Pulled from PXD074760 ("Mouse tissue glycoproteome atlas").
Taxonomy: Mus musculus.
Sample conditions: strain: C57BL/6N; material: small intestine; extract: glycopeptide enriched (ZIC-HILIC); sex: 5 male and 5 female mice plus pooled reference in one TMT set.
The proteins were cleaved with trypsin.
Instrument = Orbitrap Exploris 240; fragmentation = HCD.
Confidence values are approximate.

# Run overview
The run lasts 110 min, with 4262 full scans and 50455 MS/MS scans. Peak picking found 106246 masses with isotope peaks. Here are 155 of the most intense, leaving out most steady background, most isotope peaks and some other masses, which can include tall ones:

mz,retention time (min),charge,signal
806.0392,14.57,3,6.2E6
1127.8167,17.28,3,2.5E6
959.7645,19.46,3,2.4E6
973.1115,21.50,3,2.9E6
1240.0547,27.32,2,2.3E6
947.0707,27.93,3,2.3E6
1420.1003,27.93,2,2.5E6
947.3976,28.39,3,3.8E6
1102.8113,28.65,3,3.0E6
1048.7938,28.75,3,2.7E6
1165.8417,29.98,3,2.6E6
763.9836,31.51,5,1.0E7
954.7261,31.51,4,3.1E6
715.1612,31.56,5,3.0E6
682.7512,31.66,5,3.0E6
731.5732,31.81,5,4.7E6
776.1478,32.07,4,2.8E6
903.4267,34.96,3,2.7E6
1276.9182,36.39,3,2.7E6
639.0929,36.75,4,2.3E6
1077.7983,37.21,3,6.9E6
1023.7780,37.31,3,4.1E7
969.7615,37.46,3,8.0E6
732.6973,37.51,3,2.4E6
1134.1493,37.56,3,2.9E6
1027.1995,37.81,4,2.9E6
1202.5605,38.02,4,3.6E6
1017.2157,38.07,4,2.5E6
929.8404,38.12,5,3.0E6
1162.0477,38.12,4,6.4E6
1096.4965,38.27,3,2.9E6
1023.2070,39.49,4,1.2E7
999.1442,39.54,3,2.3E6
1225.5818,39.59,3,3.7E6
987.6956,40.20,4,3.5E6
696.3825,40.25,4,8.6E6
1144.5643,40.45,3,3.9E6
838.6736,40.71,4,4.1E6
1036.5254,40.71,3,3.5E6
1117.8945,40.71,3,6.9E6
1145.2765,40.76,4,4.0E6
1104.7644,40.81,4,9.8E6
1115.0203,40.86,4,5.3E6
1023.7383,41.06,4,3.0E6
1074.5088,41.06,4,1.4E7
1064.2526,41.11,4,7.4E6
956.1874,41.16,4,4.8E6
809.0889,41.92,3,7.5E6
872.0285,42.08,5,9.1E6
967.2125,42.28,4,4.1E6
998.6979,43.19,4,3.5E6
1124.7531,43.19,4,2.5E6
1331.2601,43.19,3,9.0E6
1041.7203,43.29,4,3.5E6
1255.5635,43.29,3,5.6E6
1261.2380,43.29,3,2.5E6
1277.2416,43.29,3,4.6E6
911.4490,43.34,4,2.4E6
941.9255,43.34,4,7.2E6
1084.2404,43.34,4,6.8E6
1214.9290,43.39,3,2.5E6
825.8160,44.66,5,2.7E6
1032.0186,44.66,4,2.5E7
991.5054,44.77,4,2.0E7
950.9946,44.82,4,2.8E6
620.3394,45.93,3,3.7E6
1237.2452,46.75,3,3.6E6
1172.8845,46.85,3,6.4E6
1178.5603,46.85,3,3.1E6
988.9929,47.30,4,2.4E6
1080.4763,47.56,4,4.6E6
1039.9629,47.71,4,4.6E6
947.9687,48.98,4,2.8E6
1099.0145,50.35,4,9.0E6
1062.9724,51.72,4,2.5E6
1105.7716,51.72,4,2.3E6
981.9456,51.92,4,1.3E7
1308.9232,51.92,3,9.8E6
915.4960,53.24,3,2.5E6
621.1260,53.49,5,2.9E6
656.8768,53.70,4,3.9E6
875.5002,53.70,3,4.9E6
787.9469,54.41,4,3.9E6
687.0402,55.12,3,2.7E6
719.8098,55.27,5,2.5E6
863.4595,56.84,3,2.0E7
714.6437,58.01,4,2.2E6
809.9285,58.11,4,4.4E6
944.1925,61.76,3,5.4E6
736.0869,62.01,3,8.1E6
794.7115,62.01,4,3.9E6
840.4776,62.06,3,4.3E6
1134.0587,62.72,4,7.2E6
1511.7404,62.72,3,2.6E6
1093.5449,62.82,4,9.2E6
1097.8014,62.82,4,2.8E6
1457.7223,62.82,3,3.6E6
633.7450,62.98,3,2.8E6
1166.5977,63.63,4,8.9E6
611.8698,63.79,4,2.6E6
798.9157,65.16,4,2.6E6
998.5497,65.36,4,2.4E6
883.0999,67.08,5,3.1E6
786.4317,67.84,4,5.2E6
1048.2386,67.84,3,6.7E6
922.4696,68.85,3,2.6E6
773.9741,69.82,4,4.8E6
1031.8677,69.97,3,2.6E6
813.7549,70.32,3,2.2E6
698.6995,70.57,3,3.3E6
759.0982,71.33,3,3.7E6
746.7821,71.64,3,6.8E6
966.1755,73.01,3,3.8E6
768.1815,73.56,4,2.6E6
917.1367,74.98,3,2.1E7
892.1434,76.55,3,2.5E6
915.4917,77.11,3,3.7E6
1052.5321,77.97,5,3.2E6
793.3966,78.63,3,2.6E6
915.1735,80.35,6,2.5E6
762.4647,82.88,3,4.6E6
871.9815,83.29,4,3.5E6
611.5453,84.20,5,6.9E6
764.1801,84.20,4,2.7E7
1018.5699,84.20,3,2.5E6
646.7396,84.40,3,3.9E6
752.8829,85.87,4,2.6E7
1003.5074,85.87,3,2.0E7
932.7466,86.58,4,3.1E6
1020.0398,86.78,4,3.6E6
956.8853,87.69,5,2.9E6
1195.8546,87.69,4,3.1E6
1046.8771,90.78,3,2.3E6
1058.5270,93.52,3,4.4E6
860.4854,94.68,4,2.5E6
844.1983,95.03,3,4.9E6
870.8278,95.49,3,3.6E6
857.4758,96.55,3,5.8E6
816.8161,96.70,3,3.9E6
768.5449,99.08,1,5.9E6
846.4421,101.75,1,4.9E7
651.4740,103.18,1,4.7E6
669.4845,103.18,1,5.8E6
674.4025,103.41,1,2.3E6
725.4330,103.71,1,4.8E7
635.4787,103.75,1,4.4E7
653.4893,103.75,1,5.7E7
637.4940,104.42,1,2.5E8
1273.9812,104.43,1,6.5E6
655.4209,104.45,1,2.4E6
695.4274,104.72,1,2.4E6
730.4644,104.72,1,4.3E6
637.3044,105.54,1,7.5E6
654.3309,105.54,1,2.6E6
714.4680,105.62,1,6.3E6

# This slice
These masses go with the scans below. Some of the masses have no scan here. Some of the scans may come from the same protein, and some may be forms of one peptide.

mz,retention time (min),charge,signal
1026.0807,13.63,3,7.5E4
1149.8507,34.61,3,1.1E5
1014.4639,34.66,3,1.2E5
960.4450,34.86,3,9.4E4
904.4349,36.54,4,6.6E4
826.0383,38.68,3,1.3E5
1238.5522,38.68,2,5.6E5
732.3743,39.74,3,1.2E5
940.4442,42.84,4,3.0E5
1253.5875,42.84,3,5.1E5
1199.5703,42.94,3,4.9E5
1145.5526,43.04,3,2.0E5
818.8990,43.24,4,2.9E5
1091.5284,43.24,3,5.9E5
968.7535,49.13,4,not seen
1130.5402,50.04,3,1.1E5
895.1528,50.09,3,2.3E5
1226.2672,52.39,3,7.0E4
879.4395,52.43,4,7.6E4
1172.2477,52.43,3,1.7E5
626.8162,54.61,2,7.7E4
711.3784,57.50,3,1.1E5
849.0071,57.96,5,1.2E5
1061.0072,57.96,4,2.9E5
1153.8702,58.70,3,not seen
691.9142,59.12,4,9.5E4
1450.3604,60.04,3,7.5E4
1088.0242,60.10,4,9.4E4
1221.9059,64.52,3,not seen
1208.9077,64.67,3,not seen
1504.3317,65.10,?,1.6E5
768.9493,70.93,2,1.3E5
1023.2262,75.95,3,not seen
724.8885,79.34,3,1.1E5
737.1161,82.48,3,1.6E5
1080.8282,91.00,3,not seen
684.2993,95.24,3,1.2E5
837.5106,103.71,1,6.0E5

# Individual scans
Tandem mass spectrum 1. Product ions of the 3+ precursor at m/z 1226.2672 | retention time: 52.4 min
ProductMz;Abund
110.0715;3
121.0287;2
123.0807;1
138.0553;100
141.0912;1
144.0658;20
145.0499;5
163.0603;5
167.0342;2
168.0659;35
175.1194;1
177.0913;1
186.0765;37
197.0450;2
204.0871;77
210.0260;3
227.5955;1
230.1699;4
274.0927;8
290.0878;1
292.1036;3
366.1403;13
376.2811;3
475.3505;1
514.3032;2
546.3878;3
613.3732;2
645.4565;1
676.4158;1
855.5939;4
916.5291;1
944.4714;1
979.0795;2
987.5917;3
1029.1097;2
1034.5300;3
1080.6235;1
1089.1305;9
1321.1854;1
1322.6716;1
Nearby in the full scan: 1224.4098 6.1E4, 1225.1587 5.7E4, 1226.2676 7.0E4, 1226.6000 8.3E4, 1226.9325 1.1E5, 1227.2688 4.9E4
Shortlist:
  (tmt)-FHVNYTQPLVAVK(tmt) with an N-glycan of about 1703 Da, composition not settled	very likely
From: Sodium/potassium-transporting ATPase subunit beta-2 (Atp1b2, P14231)
Fragment assignments: 110.0715 (H immonium); 138.0553 (HexNAc fragment); 144.0658 (HexNAc fragment); 168.0659 (HexNAc-2H2O); 186.0765 (HexNAc-H2O); 204.0871 (HexNAc); 366.1403 (HexHexNAc); 376.2811 (y1); 475.3505 (y2); 514.3032 (b2); 546.3878 (y3); 613.3732 (b3); 645.4565 (y4); 855.5939 (y6); 987.5917 (Y0 2+); 1089.1305 (Y1 2+)

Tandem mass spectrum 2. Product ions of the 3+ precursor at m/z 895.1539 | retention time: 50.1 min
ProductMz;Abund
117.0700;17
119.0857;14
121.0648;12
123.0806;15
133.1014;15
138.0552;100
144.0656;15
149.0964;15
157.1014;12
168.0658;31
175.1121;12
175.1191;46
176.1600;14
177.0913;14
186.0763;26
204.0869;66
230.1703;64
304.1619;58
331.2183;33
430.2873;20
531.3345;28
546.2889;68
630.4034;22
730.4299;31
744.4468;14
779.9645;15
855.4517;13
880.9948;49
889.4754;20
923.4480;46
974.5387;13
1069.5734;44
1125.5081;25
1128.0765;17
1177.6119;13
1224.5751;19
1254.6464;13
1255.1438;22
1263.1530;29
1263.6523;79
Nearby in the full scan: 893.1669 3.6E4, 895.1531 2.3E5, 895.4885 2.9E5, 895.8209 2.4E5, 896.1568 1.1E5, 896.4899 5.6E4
Shortlist:
  (tmt)-TVTVNTEQK(tmt)VSDVYDIEER	near certain
From: Myosin light chain kinase, smooth muscle (Mylk, Q6PDN3)
Fragment assignments: 175.1191 (y1); 230.1703 (whole tag); 304.1619 (y2); 331.2183 (b1); 430.2873 (b2); 531.3345 (b3); 546.2889 (y4); 630.4034 (b4); 730.4299 (b9 2+); 744.4468 (b5); 779.9645 (b10 2+); 855.4517 (y12 2+); 880.9948 (b12 2+); 889.4754 (parent-NH3 3+); 923.4480 (y7); 974.5387 (b7); 1069.5734 (b15 2+); 1125.5081 (y9); 1224.5751 (y10)

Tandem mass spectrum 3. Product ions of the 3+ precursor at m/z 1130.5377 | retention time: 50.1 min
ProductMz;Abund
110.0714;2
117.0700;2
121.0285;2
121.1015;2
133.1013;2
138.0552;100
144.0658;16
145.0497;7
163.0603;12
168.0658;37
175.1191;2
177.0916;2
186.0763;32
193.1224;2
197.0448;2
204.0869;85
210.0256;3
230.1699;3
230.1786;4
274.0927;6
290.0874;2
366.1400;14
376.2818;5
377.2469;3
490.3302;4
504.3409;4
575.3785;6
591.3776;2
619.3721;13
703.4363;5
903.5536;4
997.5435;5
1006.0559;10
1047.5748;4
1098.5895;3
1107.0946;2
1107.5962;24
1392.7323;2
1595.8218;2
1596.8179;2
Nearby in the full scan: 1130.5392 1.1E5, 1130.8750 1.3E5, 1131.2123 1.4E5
Shortlist:
  (tmt)-FLEPYNDSIQAQK(tmt) carrying about 1379 Da of N-glycan of unsettled composition	very likely
From: Sodium/potassium-transporting ATPase subunit beta-2 (Atp1b2, P14231)
Fragment assignments: 138.0552 (HexNAc fragment); 144.0658 (HexNAc fragment); 168.0658 (HexNAc-2H2O); 186.0763 (HexNAc-H2O); 204.0869 (HexNAc); 366.1400 (HexHexNAc); 376.2818 (y1); 490.3302 (b2); 504.3409 (y2); 575.3785 (y3); 591.3776 (a3); 619.3721 (b3); 703.4363 (y4); 903.5536 (y6); 1006.0559 (Y0 2+); 1107.5962 (Y1 2+); 1392.7323 (y10)

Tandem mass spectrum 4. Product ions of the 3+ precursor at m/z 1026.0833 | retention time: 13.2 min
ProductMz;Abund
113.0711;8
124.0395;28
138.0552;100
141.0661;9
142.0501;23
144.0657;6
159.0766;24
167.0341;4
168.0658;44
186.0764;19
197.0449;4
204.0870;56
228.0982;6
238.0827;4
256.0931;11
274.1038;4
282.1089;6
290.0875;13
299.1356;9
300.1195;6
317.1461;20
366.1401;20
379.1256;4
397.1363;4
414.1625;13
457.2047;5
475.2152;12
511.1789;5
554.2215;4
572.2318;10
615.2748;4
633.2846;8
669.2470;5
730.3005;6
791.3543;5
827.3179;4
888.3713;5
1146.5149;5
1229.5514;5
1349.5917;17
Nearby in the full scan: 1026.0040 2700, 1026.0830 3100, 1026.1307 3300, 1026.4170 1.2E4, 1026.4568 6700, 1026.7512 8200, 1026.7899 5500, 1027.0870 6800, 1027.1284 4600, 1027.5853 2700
Shortlist: not identified

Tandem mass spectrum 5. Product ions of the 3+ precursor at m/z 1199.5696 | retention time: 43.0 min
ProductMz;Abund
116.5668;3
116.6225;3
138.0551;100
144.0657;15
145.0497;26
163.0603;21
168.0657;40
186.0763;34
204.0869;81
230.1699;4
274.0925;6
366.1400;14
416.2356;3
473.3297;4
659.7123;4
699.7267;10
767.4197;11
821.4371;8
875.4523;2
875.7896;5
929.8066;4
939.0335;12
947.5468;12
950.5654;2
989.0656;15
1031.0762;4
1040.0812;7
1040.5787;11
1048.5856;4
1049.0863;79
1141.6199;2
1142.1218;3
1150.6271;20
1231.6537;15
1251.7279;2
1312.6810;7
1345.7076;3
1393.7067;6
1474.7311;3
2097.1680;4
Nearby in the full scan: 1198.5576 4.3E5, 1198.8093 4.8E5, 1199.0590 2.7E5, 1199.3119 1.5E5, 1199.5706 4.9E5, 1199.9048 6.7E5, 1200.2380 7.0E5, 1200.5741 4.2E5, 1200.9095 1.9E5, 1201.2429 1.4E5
Shortlist:
  (tmt)-GELNSTLFSSRPK(tmt) plus an N-glycan near 1703 Da; its composition is open	very likely
From: Prenylcysteine oxidase 1 (Pcyox1, Q9CQF9)
Fragment assignments: 138.0551 (HexNAc fragment); 144.0657 (HexNAc fragment); 168.0657 (HexNAc-2H2O); 186.0763 (HexNAc-H2O); 204.0869 (HexNAc); 230.1699 (whole tag); 366.1400 (HexHexNAc); 416.2356 (b2); 473.3297 (y2); 699.7267 (Y1 3+); 767.4197 (Y2 3+); 821.4371 (Y3 3+); 875.4523 (Y4 3+); 875.7896 (Y4 3+ M+1); 947.5468 (Y0 2+); 950.5654 (y6); 1049.0863 (Y1 2+); 1150.6271 (Y2 2+); 1231.6537 (Y3 2+); 1251.7279 (y9); 1312.6810 (Y4 2+); 1393.7067 (Y5 2+); 2097.1680 (Y1)

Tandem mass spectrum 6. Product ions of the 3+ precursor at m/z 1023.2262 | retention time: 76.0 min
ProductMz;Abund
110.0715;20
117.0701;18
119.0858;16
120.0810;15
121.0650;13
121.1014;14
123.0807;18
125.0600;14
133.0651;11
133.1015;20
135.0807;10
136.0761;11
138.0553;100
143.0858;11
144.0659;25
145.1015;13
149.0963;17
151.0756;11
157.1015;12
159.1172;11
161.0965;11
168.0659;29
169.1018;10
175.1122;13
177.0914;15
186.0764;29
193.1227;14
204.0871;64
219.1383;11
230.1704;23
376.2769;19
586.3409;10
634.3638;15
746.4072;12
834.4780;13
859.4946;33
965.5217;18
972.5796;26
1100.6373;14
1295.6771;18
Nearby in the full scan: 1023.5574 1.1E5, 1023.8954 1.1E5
Shortlist:
  (tmt)-IVC(cam)SGLLQASSSNLISGSVMSIEEK(tmt)	very likely
From: Prenylcysteine oxidase 1 (Pcyox1, Q9CQF9)
Fragment assignments: 230.1704 (whole tag); 376.2769 (y1); 634.3638 (y3); 746.4072 (b5); 834.4780 (y5); 859.4946 (b6); 965.5217 (y6); 972.5796 (b7); 1100.6373 (b8); 1295.6771 (y10)

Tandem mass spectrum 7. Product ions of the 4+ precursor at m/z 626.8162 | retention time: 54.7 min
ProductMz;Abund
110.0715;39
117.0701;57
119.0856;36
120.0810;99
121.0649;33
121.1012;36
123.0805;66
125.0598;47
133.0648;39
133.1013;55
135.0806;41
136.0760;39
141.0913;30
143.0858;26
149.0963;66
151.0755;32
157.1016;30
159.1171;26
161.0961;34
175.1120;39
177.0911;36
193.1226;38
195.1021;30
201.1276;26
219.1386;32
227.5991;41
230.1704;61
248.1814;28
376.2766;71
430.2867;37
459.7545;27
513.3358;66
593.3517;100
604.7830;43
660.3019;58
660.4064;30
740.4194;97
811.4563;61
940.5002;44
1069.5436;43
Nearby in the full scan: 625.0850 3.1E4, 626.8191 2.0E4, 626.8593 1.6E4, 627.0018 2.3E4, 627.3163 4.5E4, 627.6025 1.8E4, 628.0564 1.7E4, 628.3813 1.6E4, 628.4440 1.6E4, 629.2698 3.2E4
Shortlist:
  (tmt)-TVYFAEEVQC(cam)EGNSFHK(tmt) selected as M+1	toss-up
  (tmt)-TVYFAEEVQ(deam)C(cam)EGNSFHK(tmt)	long shot
  (tmt)-TVYFAEEVQC(cam)EGN(deam)SFHK(tmt)	long shot
From: Cysteine and glycine-rich protein 1 (Csrp1, P97315), if the peptide is right
Fragment assignments (first sequence): 110.0715 (H immonium); 120.0810 (F immonium); 136.0760 (Y immonium); 230.1704 (whole tag); 376.2766 (y1); 430.2867 (b2); 459.7545 (y6 2+); 513.3358 (y2); 593.3517 (b3); 660.4064 (y3); 740.4194 (b4); 811.4563 (b5); 940.5002 (b6); 1069.5436 (b7)

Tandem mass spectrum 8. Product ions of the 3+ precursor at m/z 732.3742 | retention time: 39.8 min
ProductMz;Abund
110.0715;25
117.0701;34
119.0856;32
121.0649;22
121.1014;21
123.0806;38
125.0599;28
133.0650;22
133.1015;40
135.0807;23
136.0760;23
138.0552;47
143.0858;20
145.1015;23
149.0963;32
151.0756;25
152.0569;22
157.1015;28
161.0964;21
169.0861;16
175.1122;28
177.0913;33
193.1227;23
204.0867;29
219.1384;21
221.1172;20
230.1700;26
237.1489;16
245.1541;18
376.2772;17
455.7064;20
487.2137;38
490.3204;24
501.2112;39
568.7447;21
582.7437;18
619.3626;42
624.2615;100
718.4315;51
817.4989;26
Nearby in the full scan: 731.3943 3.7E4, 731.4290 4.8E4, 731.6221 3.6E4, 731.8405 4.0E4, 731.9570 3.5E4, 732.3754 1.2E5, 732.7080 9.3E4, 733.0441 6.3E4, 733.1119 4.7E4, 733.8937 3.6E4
Shortlist:
  (tmt)-QEHC(cam)GC(cam)YTLVVENK(tmt)	near certain
From: Myosin light chain kinase, smooth muscle (Mylk, Q6PDN3)
Fragment assignments: 110.0715 (H immonium); 136.0760 (Y immonium); 230.1700 (whole tag); 237.1489 (y2-NH3 2+); 376.2772 (y1); 490.3204 (y2); 501.2112 (b6 2+); 582.7437 (b7 2+); 619.3626 (y3); 624.2615 (b8-H2O 2+); 718.4315 (y4); 817.4989 (y5)

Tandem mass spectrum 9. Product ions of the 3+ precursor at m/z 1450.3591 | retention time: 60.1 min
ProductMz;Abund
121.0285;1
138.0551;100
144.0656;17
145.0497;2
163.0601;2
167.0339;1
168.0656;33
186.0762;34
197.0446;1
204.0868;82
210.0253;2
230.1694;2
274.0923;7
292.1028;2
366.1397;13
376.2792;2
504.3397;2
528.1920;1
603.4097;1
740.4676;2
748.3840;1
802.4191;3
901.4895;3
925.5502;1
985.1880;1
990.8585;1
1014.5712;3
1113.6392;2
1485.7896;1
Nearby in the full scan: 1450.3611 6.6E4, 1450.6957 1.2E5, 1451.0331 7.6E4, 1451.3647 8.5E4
Shortlist: unknown

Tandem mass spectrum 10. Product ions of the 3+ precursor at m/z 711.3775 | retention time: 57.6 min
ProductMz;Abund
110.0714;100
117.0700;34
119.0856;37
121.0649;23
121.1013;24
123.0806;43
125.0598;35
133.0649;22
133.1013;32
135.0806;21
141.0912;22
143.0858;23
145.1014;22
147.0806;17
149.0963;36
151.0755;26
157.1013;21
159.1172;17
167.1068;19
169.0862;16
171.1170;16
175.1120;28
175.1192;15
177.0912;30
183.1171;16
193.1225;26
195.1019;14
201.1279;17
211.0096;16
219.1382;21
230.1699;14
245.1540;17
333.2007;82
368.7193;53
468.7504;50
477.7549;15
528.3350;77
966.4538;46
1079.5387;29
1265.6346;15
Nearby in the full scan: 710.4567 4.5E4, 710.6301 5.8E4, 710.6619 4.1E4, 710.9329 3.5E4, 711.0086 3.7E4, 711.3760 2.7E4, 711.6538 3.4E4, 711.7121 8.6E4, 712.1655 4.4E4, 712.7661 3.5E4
Shortlist:
  (tmt)-AVQHAMSVIGFSEEEIR	near certain
From: Unconventional myosin-Ia (Myo1a, O88329)
Fragment assignments: 110.0714 (H immonium); 175.1192 (y1); 230.1699 (whole tag); 333.2007 (b4 2+); 368.7193 (b5 2+); 468.7504 (b7-H2O 2+); 477.7549 (b7 2+); 528.3350 (b3); 966.4538 (y8); 1079.5387 (y9); 1265.6346 (y11)

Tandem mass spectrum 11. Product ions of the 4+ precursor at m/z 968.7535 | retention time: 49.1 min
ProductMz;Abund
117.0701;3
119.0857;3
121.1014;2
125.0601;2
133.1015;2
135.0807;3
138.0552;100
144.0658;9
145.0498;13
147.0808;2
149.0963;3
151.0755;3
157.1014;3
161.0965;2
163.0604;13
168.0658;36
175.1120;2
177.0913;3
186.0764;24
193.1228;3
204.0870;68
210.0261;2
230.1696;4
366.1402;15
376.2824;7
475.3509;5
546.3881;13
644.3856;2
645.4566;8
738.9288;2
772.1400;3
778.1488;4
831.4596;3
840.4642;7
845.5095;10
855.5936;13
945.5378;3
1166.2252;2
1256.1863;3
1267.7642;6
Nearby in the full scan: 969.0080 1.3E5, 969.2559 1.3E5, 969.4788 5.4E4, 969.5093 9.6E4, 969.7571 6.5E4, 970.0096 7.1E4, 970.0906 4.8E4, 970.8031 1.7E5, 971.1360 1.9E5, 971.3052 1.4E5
Shortlist:
  (tmt)-K(tmt)FHVNYTQPLVAVK(tmt) with an N-glycan of about 1541 Da, composition not settled	very likely
From: Sodium/potassium-transporting ATPase subunit beta-2 (Atp1b2, P14231)
Fragment assignments: 138.0552 (HexNAc fragment); 144.0658 (HexNAc fragment); 168.0658 (HexNAc-2H2O); 186.0764 (HexNAc-H2O); 204.0870 (HexNAc); 366.1402 (HexHexNAc); 376.2824 (y1); 475.3509 (y2); 546.3881 (y3); 645.4566 (y4); 738.9288 (b8 2+); 845.5095 (Y1 3+); 855.5936 (y6); 1166.2252 (Y0 2+); 1267.7642 (Y1 2+)

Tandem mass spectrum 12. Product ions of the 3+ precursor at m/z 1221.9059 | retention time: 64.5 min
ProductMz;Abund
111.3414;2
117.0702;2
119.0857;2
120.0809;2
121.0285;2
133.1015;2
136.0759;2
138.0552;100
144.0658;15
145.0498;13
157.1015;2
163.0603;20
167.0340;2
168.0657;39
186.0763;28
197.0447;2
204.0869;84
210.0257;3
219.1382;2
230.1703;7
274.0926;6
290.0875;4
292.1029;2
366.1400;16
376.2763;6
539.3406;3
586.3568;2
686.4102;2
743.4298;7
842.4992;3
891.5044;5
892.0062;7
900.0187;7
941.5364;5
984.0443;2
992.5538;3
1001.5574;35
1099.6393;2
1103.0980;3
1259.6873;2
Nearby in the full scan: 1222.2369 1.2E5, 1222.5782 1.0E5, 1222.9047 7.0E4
Shortlist:
  (tmt)-GWLNGSLVGFYK(tmt), glycosylated (about 1865 Da of glycan, composition uncertain)	very likely
From: Glutamyl aminopeptidase (Enpep, P16406)
Fragment assignments: 120.0809 (F immonium); 136.0759 (Y immonium); 138.0552 (HexNAc fragment); 144.0658 (HexNAc fragment); 168.0657 (HexNAc-2H2O); 186.0763 (HexNAc-H2O); 204.0869 (HexNAc); 230.1703 (whole tag); 366.1400 (HexHexNAc); 376.2763 (y1); 539.3406 (y2); 586.3568 (b3); 686.4102 (y3); 743.4298 (y4); 842.4992 (y5); 900.0187 (Y0 2+); 1001.5574 (Y1 2+); 1099.6393 (y8); 1103.0980 (Y2 2+)

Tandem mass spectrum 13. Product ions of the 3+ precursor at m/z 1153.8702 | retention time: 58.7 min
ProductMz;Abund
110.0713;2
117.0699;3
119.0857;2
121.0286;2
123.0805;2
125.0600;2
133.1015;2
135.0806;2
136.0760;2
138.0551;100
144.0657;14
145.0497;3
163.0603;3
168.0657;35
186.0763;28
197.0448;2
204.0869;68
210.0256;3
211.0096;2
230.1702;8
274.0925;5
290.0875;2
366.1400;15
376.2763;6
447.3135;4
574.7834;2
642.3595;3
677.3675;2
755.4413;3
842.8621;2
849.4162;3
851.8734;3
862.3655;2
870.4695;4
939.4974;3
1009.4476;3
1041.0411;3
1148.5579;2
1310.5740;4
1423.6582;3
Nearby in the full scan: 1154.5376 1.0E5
Shortlist:
  (tmt)-HFQIDYDEDGNC(cam)SLIISDVC(cam)GDDDAK(tmt)	very likely
From: Myosin light chain kinase, smooth muscle (Mylk, Q6PDN3)
Fragment assignments: 110.0713 (H immonium); 136.0760 (Y immonium); 230.1702 (whole tag); 376.2763 (y1); 447.3135 (y2); 574.7834 (b7 2+); 642.3595 (b3); 677.3675 (y4); 755.4413 (b4); 849.4162 (y6); 862.3655 (b12 2+); 870.4695 (b5); 1009.4476 (y7); 1148.5579 (b7); 1310.5740 (y10); 1423.6582 (y11)

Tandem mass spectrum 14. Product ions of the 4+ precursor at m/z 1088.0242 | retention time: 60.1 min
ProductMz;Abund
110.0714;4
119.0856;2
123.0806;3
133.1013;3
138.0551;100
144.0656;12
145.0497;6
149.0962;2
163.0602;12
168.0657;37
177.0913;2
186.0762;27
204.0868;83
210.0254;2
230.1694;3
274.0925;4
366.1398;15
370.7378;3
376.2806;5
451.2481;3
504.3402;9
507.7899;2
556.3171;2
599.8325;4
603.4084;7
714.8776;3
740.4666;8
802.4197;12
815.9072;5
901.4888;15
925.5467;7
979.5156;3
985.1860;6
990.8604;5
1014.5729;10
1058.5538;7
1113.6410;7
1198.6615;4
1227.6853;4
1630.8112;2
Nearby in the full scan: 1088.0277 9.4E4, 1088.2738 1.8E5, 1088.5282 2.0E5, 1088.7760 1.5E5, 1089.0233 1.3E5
Shortlist:
  (tmt)-TENLDVIVNISDTESWGQHVQK(tmt) plus an N-glycan near 1379 Da; its composition is open	very likely
From: Sodium/potassium-transporting ATPase subunit beta-2 (Atp1b2, P14231)
Fragment assignments: 110.0714 (H immonium); 138.0551 (HexNAc fragment); 144.0656 (HexNAc fragment); 168.0657 (HexNAc-2H2O); 186.0762 (HexNAc-H2O); 204.0868 (HexNAc); 230.1694 (whole tag); 366.1398 (HexHexNAc); 370.7378 (y4 2+); 376.2806 (y1); 504.3402 (y2); 556.3171 (y7 2+); 599.8325 (y8 2+); 603.4084 (y3); 714.8776 (y10 2+); 740.4666 (y4); 802.4197 (b5); 815.9072 (y12 2+); 901.4888 (b6); 925.5467 (y6); 990.8604 (Y0 3+); 1014.5729 (b7); 1058.5538 (Y1 3+); 1113.6410 (b8); 1198.6615 (y8); 1227.6853 (b9); 1630.8112 (y12)

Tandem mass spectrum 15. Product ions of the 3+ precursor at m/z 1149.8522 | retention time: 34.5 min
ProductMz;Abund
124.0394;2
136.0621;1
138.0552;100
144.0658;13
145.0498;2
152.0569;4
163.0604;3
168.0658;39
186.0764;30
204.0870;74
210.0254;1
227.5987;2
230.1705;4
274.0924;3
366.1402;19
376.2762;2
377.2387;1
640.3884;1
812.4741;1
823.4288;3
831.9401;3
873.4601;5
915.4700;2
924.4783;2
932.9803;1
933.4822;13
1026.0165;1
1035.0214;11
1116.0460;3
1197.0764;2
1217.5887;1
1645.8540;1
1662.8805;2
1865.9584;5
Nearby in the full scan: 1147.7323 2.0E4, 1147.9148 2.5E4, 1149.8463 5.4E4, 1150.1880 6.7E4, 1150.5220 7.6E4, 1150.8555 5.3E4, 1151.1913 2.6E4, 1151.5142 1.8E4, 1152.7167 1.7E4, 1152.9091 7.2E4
Shortlist:
  (tmt)-FNSSGETATYK(tmt) carrying about 1785 Da of N-glycan of unsettled composition	very likely
From: H-2 class I histocompatibility antigen, TLA(B) alpha chain (H2-T3, P14432)
Fragment assignments: 138.0552 (HexNAc fragment); 144.0658 (HexNAc fragment); 168.0658 (HexNAc-2H2O); 186.0764 (HexNAc-H2O); 204.0870 (HexNAc); 230.1705 (whole tag); 366.1402 (HexHexNAc); 376.2762 (y1); 377.2387 (b1); 640.3884 (y3); 812.4741 (y5); 831.9401 (Y0 2+); 924.4783 (y6-NH3); 933.4822 (Y1 2+); 1035.0214 (Y2 2+); 1116.0460 (Y3 2+); 1197.0764 (Y4 2+); 1662.8805 (Y0); 1865.9584 (Y1)

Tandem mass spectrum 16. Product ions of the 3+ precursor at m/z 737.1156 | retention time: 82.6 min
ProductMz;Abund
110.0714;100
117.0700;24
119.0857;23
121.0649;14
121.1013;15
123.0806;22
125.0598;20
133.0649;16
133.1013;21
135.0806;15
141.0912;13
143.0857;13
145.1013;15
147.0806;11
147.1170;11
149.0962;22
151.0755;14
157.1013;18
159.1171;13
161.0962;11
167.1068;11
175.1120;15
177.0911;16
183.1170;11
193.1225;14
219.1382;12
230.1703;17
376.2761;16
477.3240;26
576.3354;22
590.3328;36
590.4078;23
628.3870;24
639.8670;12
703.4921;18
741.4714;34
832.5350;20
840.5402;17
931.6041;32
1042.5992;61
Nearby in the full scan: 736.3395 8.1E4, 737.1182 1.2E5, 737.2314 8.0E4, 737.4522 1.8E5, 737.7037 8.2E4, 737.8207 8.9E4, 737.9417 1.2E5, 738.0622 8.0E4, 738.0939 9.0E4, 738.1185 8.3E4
Shortlist:
  (tmt)-GDILLVSDHVVELLTK(tmt)	near certain
From: Unconventional myosin-Ia (Myo1a, O88329)
Fragment assignments: 110.0714 (H immonium); 230.1703 (whole tag); 376.2761 (y1); 477.3240 (y2); 590.3328 (b9 2+); 590.4078 (y3); 628.3870 (b4); 639.8670 (b10 2+); 703.4921 (y4); 741.4714 (b5); 832.5350 (y5); 840.5402 (b6); 931.6041 (y6); 1042.5992 (b8)

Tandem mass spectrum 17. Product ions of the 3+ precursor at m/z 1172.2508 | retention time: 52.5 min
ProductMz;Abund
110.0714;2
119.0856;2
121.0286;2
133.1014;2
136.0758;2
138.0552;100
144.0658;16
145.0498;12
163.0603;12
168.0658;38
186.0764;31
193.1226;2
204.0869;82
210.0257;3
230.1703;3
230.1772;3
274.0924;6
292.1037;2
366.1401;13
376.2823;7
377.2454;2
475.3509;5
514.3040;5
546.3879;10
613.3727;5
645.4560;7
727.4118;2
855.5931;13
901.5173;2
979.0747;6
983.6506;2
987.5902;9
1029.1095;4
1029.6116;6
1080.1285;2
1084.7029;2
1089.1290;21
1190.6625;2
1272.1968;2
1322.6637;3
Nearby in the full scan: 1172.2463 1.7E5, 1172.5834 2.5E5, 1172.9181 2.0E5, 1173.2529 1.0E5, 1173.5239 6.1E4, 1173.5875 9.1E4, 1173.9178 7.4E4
Shortlist:
  (tmt)-FHVNYTQPLVAVK(tmt), glycosylated (about 1541 Da of glycan, composition uncertain)	very likely
From: Sodium/potassium-transporting ATPase subunit beta-2 (Atp1b2, P14231)
Fragment assignments: 110.0714 (H immonium); 136.0758 (Y immonium); 138.0552 (HexNAc fragment); 144.0658 (HexNAc fragment); 168.0658 (HexNAc-2H2O); 186.0764 (HexNAc-H2O); 204.0869 (HexNAc); 366.1401 (HexHexNAc); 376.2823 (y1); 377.2454 (b1); 475.3509 (y2); 514.3040 (b2); 546.3879 (y3); 613.3727 (b3); 645.4560 (y4); 727.4118 (b4); 855.5931 (y6); 983.6506 (y7); 987.5902 (Y0 2+); 1084.7029 (y8); 1089.1290 (Y1 2+); 1190.6625 (Y2 2+)

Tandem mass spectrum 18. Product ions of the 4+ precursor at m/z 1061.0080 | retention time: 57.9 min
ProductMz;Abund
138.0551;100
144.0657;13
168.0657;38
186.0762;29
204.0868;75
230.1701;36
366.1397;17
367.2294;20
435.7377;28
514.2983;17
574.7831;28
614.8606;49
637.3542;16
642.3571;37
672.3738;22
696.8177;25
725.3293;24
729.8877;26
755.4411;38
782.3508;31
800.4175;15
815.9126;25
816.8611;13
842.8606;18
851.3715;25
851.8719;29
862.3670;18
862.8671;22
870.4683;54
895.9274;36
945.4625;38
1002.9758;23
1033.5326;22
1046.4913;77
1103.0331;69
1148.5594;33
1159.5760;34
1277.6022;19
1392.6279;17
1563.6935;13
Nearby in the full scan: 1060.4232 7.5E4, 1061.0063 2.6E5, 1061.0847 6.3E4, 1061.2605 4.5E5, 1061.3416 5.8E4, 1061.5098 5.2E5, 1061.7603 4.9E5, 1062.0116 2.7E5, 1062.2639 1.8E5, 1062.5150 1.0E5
Relative to scan 13, this peptide measures about 781.41 Da heavier. Recurring here: scan 13's b3, b4, b5, b7, b7 2+ and b12 2+.
Shortlist:
  (tmt)-HFQIDYDEDGNC(cam)SLIISDVC(cam)GDDDAK(tmt)YTC(cam)K(tmt)	near certain
From: Myosin light chain kinase, smooth muscle (Mylk, Q6PDN3)
Fragment assignments: 230.1701 (whole tag); 367.2294 (b1); 435.7377 (b5 2+); 514.2983 (b2); 574.7831 (b7 2+); 614.8606 (y6 2+); 637.3542 (y3); 642.3571 (b3); 672.3738 (y7 2+); 696.8177 (b9 2+); 725.3293 (b10 2+); 729.8877 (y8 2+); 755.4411 (b4); 782.3508 (b11 2+); 800.4175 (y4); 815.9126 (y10 2+); 862.3670 (b12 2+); 862.8671 (b12 2+ M+1); 870.4683 (b5); 895.9274 (y11 2+); 945.4625 (y12 2+); 1002.9758 (y13 2+); 1033.5326 (b6); 1046.4913 (y14 2+); 1103.0331 (y15 2+); 1148.5594 (b7); 1159.5760 (y16 2+); 1277.6022 (b8); 1392.6279 (b9); 1563.6935 (b11)

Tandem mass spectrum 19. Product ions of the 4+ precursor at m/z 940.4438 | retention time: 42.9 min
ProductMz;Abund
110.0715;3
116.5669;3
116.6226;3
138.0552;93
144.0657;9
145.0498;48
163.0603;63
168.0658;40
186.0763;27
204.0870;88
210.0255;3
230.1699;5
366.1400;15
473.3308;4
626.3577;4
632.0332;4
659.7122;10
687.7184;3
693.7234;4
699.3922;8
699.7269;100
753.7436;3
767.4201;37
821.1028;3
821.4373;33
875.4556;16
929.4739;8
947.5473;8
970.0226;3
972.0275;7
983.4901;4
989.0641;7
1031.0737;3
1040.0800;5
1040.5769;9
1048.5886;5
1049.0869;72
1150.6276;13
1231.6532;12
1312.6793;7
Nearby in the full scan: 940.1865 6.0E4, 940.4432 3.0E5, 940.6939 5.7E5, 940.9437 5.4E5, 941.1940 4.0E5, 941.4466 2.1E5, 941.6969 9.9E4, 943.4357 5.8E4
Shortlist: no confident match

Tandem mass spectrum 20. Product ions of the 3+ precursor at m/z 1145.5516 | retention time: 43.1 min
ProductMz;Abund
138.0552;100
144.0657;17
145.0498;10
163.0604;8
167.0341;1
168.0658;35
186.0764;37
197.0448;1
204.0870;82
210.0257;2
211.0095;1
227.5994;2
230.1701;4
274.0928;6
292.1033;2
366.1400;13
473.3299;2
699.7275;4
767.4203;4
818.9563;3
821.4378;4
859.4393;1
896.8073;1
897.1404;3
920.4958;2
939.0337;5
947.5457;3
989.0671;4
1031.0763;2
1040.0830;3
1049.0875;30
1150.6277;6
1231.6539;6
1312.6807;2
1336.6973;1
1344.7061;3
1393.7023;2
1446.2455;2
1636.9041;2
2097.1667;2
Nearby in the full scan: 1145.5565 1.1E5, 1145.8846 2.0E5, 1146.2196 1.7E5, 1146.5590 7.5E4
Shortlist: no confident match

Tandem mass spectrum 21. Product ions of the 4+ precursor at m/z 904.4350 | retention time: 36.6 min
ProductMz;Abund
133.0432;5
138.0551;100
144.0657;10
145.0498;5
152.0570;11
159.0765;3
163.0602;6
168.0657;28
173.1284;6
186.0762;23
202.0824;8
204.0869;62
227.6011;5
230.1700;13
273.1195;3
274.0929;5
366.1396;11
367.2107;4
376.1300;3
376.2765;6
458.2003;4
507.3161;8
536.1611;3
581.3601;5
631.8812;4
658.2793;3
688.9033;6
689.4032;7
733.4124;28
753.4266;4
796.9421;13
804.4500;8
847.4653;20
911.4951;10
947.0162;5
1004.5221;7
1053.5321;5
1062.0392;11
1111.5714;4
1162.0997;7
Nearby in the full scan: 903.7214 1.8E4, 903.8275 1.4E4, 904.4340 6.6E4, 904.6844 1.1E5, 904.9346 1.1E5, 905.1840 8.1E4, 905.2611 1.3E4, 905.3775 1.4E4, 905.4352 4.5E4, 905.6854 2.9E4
Shortlist:
  NSAGQAEC(cam)SC(cam)QVTVDDAQTSENTK(tmt)APEMK(tmt)	near certain
From: Myosin light chain kinase, smooth muscle (Mylk, Q6PDN3)
Fragment assignments: 133.0432 (C(cam) immonium); 202.0824 (b2); 230.1700 (whole tag); 273.1195 (b3); 367.2107 (y4 2+); 376.1300 (internal-SC(cam)Q); 376.2765 (y1); 458.2003 (b5); 507.3161 (y2); 536.1611 (internal-C(cam)SC(cam)Q); 581.3601 (y6 2+); 631.8812 (y7 2+); 658.2793 (b7); 688.9033 (y8 2+); 689.4032 (y8 2+ M+1); 733.4124 (y4); 753.4266 (y9 2+); 796.9421 (y10 2+); 804.4500 (y5); 847.4653 (y11 2+); 911.4951 (y12 2+); 947.0162 (y13 2+); 1004.5221 (y14 2+); 1053.5321 (y15-NH3 2+); 1062.0392 (y15 2+); 1111.5714 (y16 2+); 1162.0997 (y17 2+)

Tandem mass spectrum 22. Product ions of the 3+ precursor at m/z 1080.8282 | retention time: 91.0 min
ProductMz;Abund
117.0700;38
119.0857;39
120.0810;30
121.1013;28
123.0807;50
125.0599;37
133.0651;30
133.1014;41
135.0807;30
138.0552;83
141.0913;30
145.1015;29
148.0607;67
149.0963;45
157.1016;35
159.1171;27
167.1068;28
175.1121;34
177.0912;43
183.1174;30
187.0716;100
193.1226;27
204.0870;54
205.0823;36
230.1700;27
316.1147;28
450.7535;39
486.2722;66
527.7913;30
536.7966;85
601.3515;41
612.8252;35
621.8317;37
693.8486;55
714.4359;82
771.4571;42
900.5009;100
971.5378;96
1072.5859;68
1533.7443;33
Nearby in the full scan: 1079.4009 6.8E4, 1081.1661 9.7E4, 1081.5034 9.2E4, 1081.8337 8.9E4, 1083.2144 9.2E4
Shortlist:
  (tmt)-AVNSLGEATC(cam)TAELIVETMEEGEGEEGGE	very likely
From: Myosin light chain kinase, smooth muscle (Mylk, Q6PDN3)
Fragment assignments: 148.0607 (y1); 187.0716 (y2-H2O); 205.0823 (y2); 230.1700 (whole tag); 316.1147 (internal-EEG); 601.3515 (b4); 714.4359 (b5); 771.4571 (b6); 900.5009 (b7); 971.5378 (b8); 1072.5859 (b9); 1533.7443 (b13)

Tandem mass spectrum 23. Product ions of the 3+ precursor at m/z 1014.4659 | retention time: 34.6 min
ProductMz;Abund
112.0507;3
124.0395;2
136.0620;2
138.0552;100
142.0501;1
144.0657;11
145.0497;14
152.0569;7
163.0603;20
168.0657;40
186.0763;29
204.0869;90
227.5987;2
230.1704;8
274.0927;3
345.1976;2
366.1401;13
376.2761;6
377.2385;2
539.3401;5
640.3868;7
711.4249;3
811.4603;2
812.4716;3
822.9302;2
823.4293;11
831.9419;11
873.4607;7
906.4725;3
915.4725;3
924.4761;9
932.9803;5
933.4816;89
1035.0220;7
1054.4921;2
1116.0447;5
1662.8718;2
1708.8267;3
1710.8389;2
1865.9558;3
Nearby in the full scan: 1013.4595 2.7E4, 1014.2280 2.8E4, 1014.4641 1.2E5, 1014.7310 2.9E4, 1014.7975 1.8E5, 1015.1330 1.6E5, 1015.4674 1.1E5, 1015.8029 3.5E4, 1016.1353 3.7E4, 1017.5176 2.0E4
Shortlist:
  (tmt)-FNSSGETATYK(tmt), glycosylated (about 1379 Da of glycan, composition uncertain)	very likely
From: H-2 class I histocompatibility antigen, TLA(B) alpha chain (H2-T3, P14432)
Fragment assignments: 138.0552 (HexNAc fragment); 144.0657 (HexNAc fragment); 168.0657 (HexNAc-2H2O); 186.0763 (HexNAc-H2O); 204.0869 (HexNAc); 230.1704 (whole tag); 366.1401 (HexHexNAc); 376.2761 (y1); 377.2385 (b1); 539.3401 (y2); 640.3868 (y3); 711.4249 (y4); 812.4716 (y5); 831.9419 (Y0 2+); 933.4816 (Y1 2+); 1035.0220 (Y2 2+); 1116.0447 (Y3 2+); 1662.8718 (Y0); 1865.9558 (Y1)

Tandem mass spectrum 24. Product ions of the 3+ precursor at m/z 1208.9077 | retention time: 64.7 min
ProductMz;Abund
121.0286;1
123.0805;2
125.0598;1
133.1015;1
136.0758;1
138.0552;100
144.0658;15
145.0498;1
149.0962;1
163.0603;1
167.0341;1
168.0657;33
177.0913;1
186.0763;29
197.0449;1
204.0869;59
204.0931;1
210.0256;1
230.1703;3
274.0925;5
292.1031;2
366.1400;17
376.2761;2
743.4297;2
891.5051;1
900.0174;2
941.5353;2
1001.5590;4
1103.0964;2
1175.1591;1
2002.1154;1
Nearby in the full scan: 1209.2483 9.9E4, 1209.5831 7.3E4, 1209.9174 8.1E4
Shortlist: no reliable match

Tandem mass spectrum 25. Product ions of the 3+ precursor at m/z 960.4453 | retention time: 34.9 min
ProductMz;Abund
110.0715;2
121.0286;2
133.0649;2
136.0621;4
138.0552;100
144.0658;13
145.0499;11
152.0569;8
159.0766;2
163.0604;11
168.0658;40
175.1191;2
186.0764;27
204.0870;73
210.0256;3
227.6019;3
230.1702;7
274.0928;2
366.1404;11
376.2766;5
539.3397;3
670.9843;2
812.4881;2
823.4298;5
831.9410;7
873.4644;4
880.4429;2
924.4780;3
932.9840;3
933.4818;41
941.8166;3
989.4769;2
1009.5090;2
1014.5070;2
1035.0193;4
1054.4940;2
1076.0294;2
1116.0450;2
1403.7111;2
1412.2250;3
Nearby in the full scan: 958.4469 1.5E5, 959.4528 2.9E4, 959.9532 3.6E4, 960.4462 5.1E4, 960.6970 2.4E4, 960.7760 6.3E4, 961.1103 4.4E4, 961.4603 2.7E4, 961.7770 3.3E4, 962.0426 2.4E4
Shortlist:
  (tmt)-FNSSGETATYK(tmt) with an N-glycan of about 1216 Da, composition not settled	very likely
From: H-2 class I histocompatibility antigen, TLA(B) alpha chain (H2-T3, P14432)
Fragment assignments: 138.0552 (HexNAc fragment); 144.0658 (HexNAc fragment); 168.0658 (HexNAc-2H2O); 186.0764 (HexNAc-H2O); 204.0870 (HexNAc); 230.1702 (whole tag); 366.1404 (HexHexNAc); 376.2766 (y1); 539.3397 (y2); 831.9410 (Y0 2+); 924.4780 (y6-NH3); 933.4818 (Y1 2+); 1035.0193 (Y2 2+); 1116.0450 (Y3 2+)

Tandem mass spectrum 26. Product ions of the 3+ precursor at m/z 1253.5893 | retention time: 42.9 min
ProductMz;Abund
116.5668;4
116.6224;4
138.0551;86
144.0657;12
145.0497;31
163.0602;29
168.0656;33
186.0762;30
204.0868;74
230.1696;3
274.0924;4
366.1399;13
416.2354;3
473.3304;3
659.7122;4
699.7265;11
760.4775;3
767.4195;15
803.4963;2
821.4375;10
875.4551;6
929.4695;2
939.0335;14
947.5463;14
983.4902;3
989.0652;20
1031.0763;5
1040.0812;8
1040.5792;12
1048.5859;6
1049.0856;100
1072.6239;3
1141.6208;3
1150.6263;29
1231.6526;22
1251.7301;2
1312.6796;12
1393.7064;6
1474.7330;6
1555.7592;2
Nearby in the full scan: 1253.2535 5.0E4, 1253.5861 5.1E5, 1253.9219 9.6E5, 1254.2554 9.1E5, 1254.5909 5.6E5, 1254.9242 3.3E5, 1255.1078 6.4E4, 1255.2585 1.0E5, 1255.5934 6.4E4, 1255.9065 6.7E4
Shortlist:
  (tmt)-GELNSTLFSSRPK(tmt) plus an N-glycan near 1865 Da; its composition is open	very likely
From: Prenylcysteine oxidase 1 (Pcyox1, Q9CQF9)
Fragment assignments: 138.0551 (HexNAc fragment); 144.0657 (HexNAc fragment); 168.0656 (HexNAc-2H2O); 186.0762 (HexNAc-H2O); 204.0868 (HexNAc); 230.1696 (whole tag); 366.1399 (HexHexNAc); 416.2354 (b2); 473.3304 (y2); 699.7265 (Y1 3+); 767.4195 (Y2 3+); 803.4963 (y5); 821.4375 (Y3 3+); 875.4551 (Y4 3+); 929.4695 (Y5 3+); 947.5463 (Y0 2+); 1049.0856 (Y1 2+); 1150.6263 (Y2 2+); 1231.6526 (Y3 2+); 1251.7301 (y9); 1312.6796 (Y4 2+); 1393.7064 (Y5 2+)

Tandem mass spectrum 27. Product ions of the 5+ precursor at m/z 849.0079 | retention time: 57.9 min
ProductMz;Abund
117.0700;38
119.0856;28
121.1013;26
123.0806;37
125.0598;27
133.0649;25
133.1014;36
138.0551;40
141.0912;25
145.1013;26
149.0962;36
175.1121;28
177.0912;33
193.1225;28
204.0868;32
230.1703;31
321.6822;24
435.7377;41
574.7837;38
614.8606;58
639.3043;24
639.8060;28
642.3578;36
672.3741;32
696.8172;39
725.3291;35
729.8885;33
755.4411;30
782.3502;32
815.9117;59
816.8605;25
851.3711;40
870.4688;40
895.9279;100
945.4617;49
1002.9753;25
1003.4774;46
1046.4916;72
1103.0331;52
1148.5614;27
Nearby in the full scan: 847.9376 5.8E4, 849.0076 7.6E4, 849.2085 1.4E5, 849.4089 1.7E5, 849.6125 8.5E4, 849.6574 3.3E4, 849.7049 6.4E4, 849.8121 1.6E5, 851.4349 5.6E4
Same neutral mass as scan 18, in a different charge state and at about the same time. The peaks in common include that scan's y7 2+, y8 2+, y10 2+, y11 2+, y12 2+, y13 2+, y14 2+ and y15 2+.
Shortlist:
  (tmt)-HFQIDYDEDGNC(cam)SLIISDVC(cam)GDDDAK(tmt)YTC(cam)K(tmt)	near certain
From: Myosin light chain kinase, smooth muscle (Mylk, Q6PDN3)
Fragment assignments: 230.1703 (whole tag); 321.6822 (b3 2+); 435.7377 (b5 2+); 574.7837 (b7 2+); 614.8606 (y6 2+); 639.3043 (b8 2+); 639.8060 (b8 2+ M+1); 642.3578 (b3); 672.3741 (y7 2+); 696.8172 (b9 2+); 725.3291 (b10 2+); 729.8885 (y8 2+); 755.4411 (b4); 782.3502 (b11 2+); 815.9117 (y10 2+); 870.4688 (b5); 895.9279 (y11 2+); 945.4617 (y12 2+); 1002.9753 (y13 2+); 1003.4774 (y13 2+ M+1); 1046.4916 (y14 2+); 1103.0331 (y15 2+); 1148.5614 (b7)

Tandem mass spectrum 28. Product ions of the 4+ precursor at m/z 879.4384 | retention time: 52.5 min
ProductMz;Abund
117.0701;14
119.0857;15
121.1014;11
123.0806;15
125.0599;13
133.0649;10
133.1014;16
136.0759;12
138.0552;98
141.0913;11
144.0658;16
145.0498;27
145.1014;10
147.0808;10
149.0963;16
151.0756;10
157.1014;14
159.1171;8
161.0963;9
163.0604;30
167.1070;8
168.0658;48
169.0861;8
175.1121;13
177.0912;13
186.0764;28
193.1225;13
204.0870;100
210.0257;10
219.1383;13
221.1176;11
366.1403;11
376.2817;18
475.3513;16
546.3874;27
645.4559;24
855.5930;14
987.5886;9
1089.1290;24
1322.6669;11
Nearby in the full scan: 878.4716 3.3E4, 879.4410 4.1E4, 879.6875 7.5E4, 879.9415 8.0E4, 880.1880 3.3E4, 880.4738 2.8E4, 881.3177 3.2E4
Shortlist:
  (tmt)-FHVNYTQPLVAVK(tmt), glycosylated (about 1541 Da of glycan, composition uncertain)	very likely
From: Sodium/potassium-transporting ATPase subunit beta-2 (Atp1b2, P14231)
Fragment assignments: 136.0759 (Y immonium); 138.0552 (HexNAc fragment); 144.0658 (HexNAc fragment); 168.0658 (HexNAc-2H2O); 186.0764 (HexNAc-H2O); 204.0870 (HexNAc); 366.1403 (HexHexNAc); 376.2817 (y1); 475.3513 (y2); 546.3874 (y3); 645.4559 (y4); 855.5930 (y6); 987.5886 (Y0 2+); 1089.1290 (Y1 2+)

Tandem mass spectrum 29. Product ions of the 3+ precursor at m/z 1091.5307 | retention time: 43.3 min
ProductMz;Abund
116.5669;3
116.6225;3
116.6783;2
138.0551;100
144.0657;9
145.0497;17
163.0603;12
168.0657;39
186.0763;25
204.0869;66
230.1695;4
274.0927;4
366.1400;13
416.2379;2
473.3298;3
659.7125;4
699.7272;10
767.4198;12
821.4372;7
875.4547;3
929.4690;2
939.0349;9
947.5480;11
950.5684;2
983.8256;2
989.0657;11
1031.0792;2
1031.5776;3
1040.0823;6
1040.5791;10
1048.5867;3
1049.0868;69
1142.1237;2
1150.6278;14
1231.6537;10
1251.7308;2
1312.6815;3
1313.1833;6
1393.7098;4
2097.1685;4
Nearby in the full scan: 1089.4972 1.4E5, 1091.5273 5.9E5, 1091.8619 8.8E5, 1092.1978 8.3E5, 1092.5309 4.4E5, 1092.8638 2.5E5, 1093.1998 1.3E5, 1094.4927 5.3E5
Shortlist:
  (tmt)-GELNSTLFSSRPK(tmt) plus an N-glycan near 1378 Da; its composition is open	very likely
From: Prenylcysteine oxidase 1 (Pcyox1, Q9CQF9)
Fragment assignments: 138.0551 (HexNAc fragment); 144.0657 (HexNAc fragment); 168.0657 (HexNAc-2H2O); 186.0763 (HexNAc-H2O); 204.0869 (HexNAc); 230.1695 (whole tag); 366.1400 (HexHexNAc); 416.2379 (b2); 473.3298 (y2); 699.7272 (Y1 3+); 767.4198 (Y2 3+); 821.4372 (Y3 3+); 875.4547 (Y4 3+); 929.4690 (Y5 3+); 947.5480 (Y0 2+); 950.5684 (y6); 1049.0868 (Y1 2+); 1150.6278 (Y2 2+); 1231.6537 (Y3 2+); 1251.7308 (y9); 1312.6815 (Y4 2+); 1313.1833 (Y4 2+ M+1); 1393.7098 (Y5 2+); 2097.1685 (Y1)

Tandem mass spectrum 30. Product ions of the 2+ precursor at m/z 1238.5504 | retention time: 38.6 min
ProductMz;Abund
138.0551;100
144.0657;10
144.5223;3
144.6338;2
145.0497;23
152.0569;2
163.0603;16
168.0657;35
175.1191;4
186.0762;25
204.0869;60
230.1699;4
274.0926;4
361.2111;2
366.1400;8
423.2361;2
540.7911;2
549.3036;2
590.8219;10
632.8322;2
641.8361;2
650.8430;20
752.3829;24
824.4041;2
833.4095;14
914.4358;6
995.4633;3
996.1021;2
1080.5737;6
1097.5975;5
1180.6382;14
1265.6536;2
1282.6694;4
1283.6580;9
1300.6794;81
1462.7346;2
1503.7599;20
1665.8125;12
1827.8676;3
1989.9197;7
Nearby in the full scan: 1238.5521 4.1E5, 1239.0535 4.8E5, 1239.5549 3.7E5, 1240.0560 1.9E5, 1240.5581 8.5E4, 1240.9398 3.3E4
Shortlist:
  (tmt)-MSNITFR, glycosylated (about 1378 Da of glycan, composition uncertain)	very likely
From: Prenylcysteine oxidase 1 (Pcyox1, Q9CQF9)
Fragment assignments: 138.0551 (HexNAc fragment); 144.0657 (HexNAc fragment); 168.0657 (HexNAc-2H2O); 175.1191 (y1); 186.0762 (HexNAc-H2O); 204.0869 (HexNAc); 230.1699 (whole tag); 361.2111 (b1); 366.1400 (HexHexNAc); 423.2361 (y3); 549.3036 (Y0 2+); 650.8430 (Y1 2+); 752.3829 (Y2 2+); 833.4095 (Y3 2+); 914.4358 (Y4 2+); 995.4633 (Y5 2+); 1097.5975 (Y0); 1300.6794 (Y1); 1503.7599 (Y2); 1665.8125 (Y3); 1827.8676 (Y4); 1989.9197 (Y5)

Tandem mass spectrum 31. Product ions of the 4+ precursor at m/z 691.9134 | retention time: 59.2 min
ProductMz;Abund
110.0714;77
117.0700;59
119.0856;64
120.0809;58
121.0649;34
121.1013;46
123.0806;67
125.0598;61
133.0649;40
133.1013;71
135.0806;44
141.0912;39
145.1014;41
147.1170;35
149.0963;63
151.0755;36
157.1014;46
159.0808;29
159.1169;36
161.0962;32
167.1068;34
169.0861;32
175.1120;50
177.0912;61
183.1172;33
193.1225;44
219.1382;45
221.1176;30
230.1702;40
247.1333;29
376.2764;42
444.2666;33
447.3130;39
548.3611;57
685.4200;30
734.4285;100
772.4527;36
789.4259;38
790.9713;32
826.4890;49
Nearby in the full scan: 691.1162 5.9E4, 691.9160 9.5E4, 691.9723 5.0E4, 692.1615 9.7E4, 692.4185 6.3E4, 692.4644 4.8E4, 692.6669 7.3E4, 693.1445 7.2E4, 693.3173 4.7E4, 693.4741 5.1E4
Shortlist:
  (tmt)-RVIVIGIGNSGGDLAVEISHTAK(tmt)	very likely
From: Flavin-containing monooxygenase 5 (Fmo5, P97872)
Fragment assignments: 110.0714 (H immonium); 230.1702 (whole tag); 376.2764 (y1); 447.3130 (y2); 548.3611 (y3); 685.4200 (y4); 734.4285 (b13 2+); 772.4527 (y5); 790.9713 (b14 2+); 826.4890 (b15 2+)

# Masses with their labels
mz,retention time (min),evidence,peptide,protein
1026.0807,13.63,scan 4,not assigned,-
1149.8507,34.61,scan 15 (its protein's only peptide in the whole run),"(tmt)-FNSSGETATYK(tmt), glycosylated (about 1785 Da of glycan, composition uncertain)",H2-T3 (rests on one peptide)
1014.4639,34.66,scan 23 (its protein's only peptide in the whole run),"(tmt)-FNSSGETATYK(tmt) with an N-glycan of about 1379 Da, composition not settled",H2-T3 (rests on one peptide)
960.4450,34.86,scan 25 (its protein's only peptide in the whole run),(tmt)-FNSSGETATYK(tmt) plus an N-glycan near 1216 Da; its composition is open,H2-T3 (rests on one peptide)
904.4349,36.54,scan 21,NSAGQAEC(cam)SC(cam)QVTVDDAQTSENTK(tmt)APEMK(tmt),Mylk
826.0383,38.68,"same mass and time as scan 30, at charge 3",(tmt)-MSNITFR carrying about 1378 Da of N-glycan of unsettled composition,Pcyox1
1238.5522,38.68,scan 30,(tmt)-MSNITFR plus an N-glycan near 1378 Da; its composition is open,Pcyox1
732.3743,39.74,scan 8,(tmt)-QEHC(cam)GC(cam)YTLVVENK(tmt),Mylk
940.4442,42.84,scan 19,not assigned,-
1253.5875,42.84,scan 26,(tmt)-GELNSTLFSSRPK(tmt) carrying about 1865 Da of N-glycan of unsettled composition,Pcyox1
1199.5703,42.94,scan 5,"(tmt)-GELNSTLFSSRPK(tmt), glycosylated (about 1703 Da of glycan, composition uncertain)",Pcyox1
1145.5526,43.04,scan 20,not assigned,-
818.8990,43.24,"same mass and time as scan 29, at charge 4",(tmt)-GELNSTLFSSRPK(tmt) carrying about 1378 Da of N-glycan of unsettled composition,Pcyox1
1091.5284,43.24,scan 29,(tmt)-GELNSTLFSSRPK(tmt) carrying about 1378 Da of N-glycan of unsettled composition,Pcyox1
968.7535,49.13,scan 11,(tmt)-K(tmt)FHVNYTQPLVAVK(tmt) carrying about 1541 Da of N-glycan of unsettled composition,Atp1b2
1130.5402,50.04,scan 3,"(tmt)-FLEPYNDSIQAQK(tmt) with an N-glycan of about 1379 Da, composition not settled",Atp1b2
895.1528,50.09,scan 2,(tmt)-TVTVNTEQK(tmt)VSDVYDIEER,Mylk
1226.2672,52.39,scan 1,"(tmt)-FHVNYTQPLVAVK(tmt), glycosylated (about 1703 Da of glycan, composition uncertain)",Atp1b2
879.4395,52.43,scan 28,(tmt)-FHVNYTQPLVAVK(tmt) carrying about 1541 Da of N-glycan of unsettled composition,Atp1b2
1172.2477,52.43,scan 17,"(tmt)-FHVNYTQPLVAVK(tmt), glycosylated (about 1541 Da of glycan, composition uncertain)",Atp1b2
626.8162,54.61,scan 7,(tmt)-TVYFAEEVQC(cam)EGNSFHK(tmt) selected as M+1 (only a guess),"Csrp1, if the peptide is right"
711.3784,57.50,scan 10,(tmt)-AVQHAMSVIGFSEEEIR,Myo1a
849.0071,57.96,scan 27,(tmt)-HFQIDYDEDGNC(cam)SLIISDVC(cam)GDDDAK(tmt)YTC(cam)K(tmt),Mylk
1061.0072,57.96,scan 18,(tmt)-HFQIDYDEDGNC(cam)SLIISDVC(cam)GDDDAK(tmt)YTC(cam)K(tmt),Mylk
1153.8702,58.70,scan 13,(tmt)-HFQIDYDEDGNC(cam)SLIISDVC(cam)GDDDAK(tmt),Mylk
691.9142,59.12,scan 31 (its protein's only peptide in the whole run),(tmt)-RVIVIGIGNSGGDLAVEISHTAK(tmt),Fmo5 (rests on one peptide)
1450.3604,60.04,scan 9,not assigned,-
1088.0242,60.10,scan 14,(tmt)-TENLDVIVNISDTESWGQHVQK(tmt) plus an N-glycan near 1379 Da; its composition is open,Atp1b2
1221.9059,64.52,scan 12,"(tmt)-GWLNGSLVGFYK(tmt), glycosylated (about 1865 Da of glycan, composition uncertain)",Enpep
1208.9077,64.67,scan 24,not assigned,-
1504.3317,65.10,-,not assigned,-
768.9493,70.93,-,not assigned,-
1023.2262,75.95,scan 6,(tmt)-IVC(cam)SGLLQASSSNLISGSVMSIEEK(tmt),Pcyox1
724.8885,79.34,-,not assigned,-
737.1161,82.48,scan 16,(tmt)-GDILLVSDHVVELLTK(tmt),Myo1a
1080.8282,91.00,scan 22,(tmt)-AVNSLGEATC(cam)TAELIVETMEEGEGEEGGE,Mylk
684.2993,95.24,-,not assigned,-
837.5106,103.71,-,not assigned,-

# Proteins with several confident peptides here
- Scans 1, 3, 11, 14, 17 and 28: 4 peptides of Sodium/potassium-transporting ATPase subunit beta-2 (Atp1b2, P14231). These scans cover residues 88-109, 113-125 and 234-247 of its 290 residues.
- Scans 2, 8, 13, 18, 21, 22 and 27: 6 peptides of Myosin light chain kinase, smooth muscle (Mylk, Q6PDN3). These scans cover residues 1196-1224, 1324-1337, 1473-1491 and 1876-1934 of its 1941 residues.
- Scans 5, 6, 26, 29 and 30: 3 peptides of Prenylcysteine oxidase 1 (Pcyox1, Q9CQF9). These scans cover residues 256-280, 321-327 and 350-362 of its 505 residues.
- Scans 10 and 16: 2 peptides of Unconventional myosin-Ia (Myo1a, O88329). These scans cover residues 246-262 and 967-982 of its 1043 residues.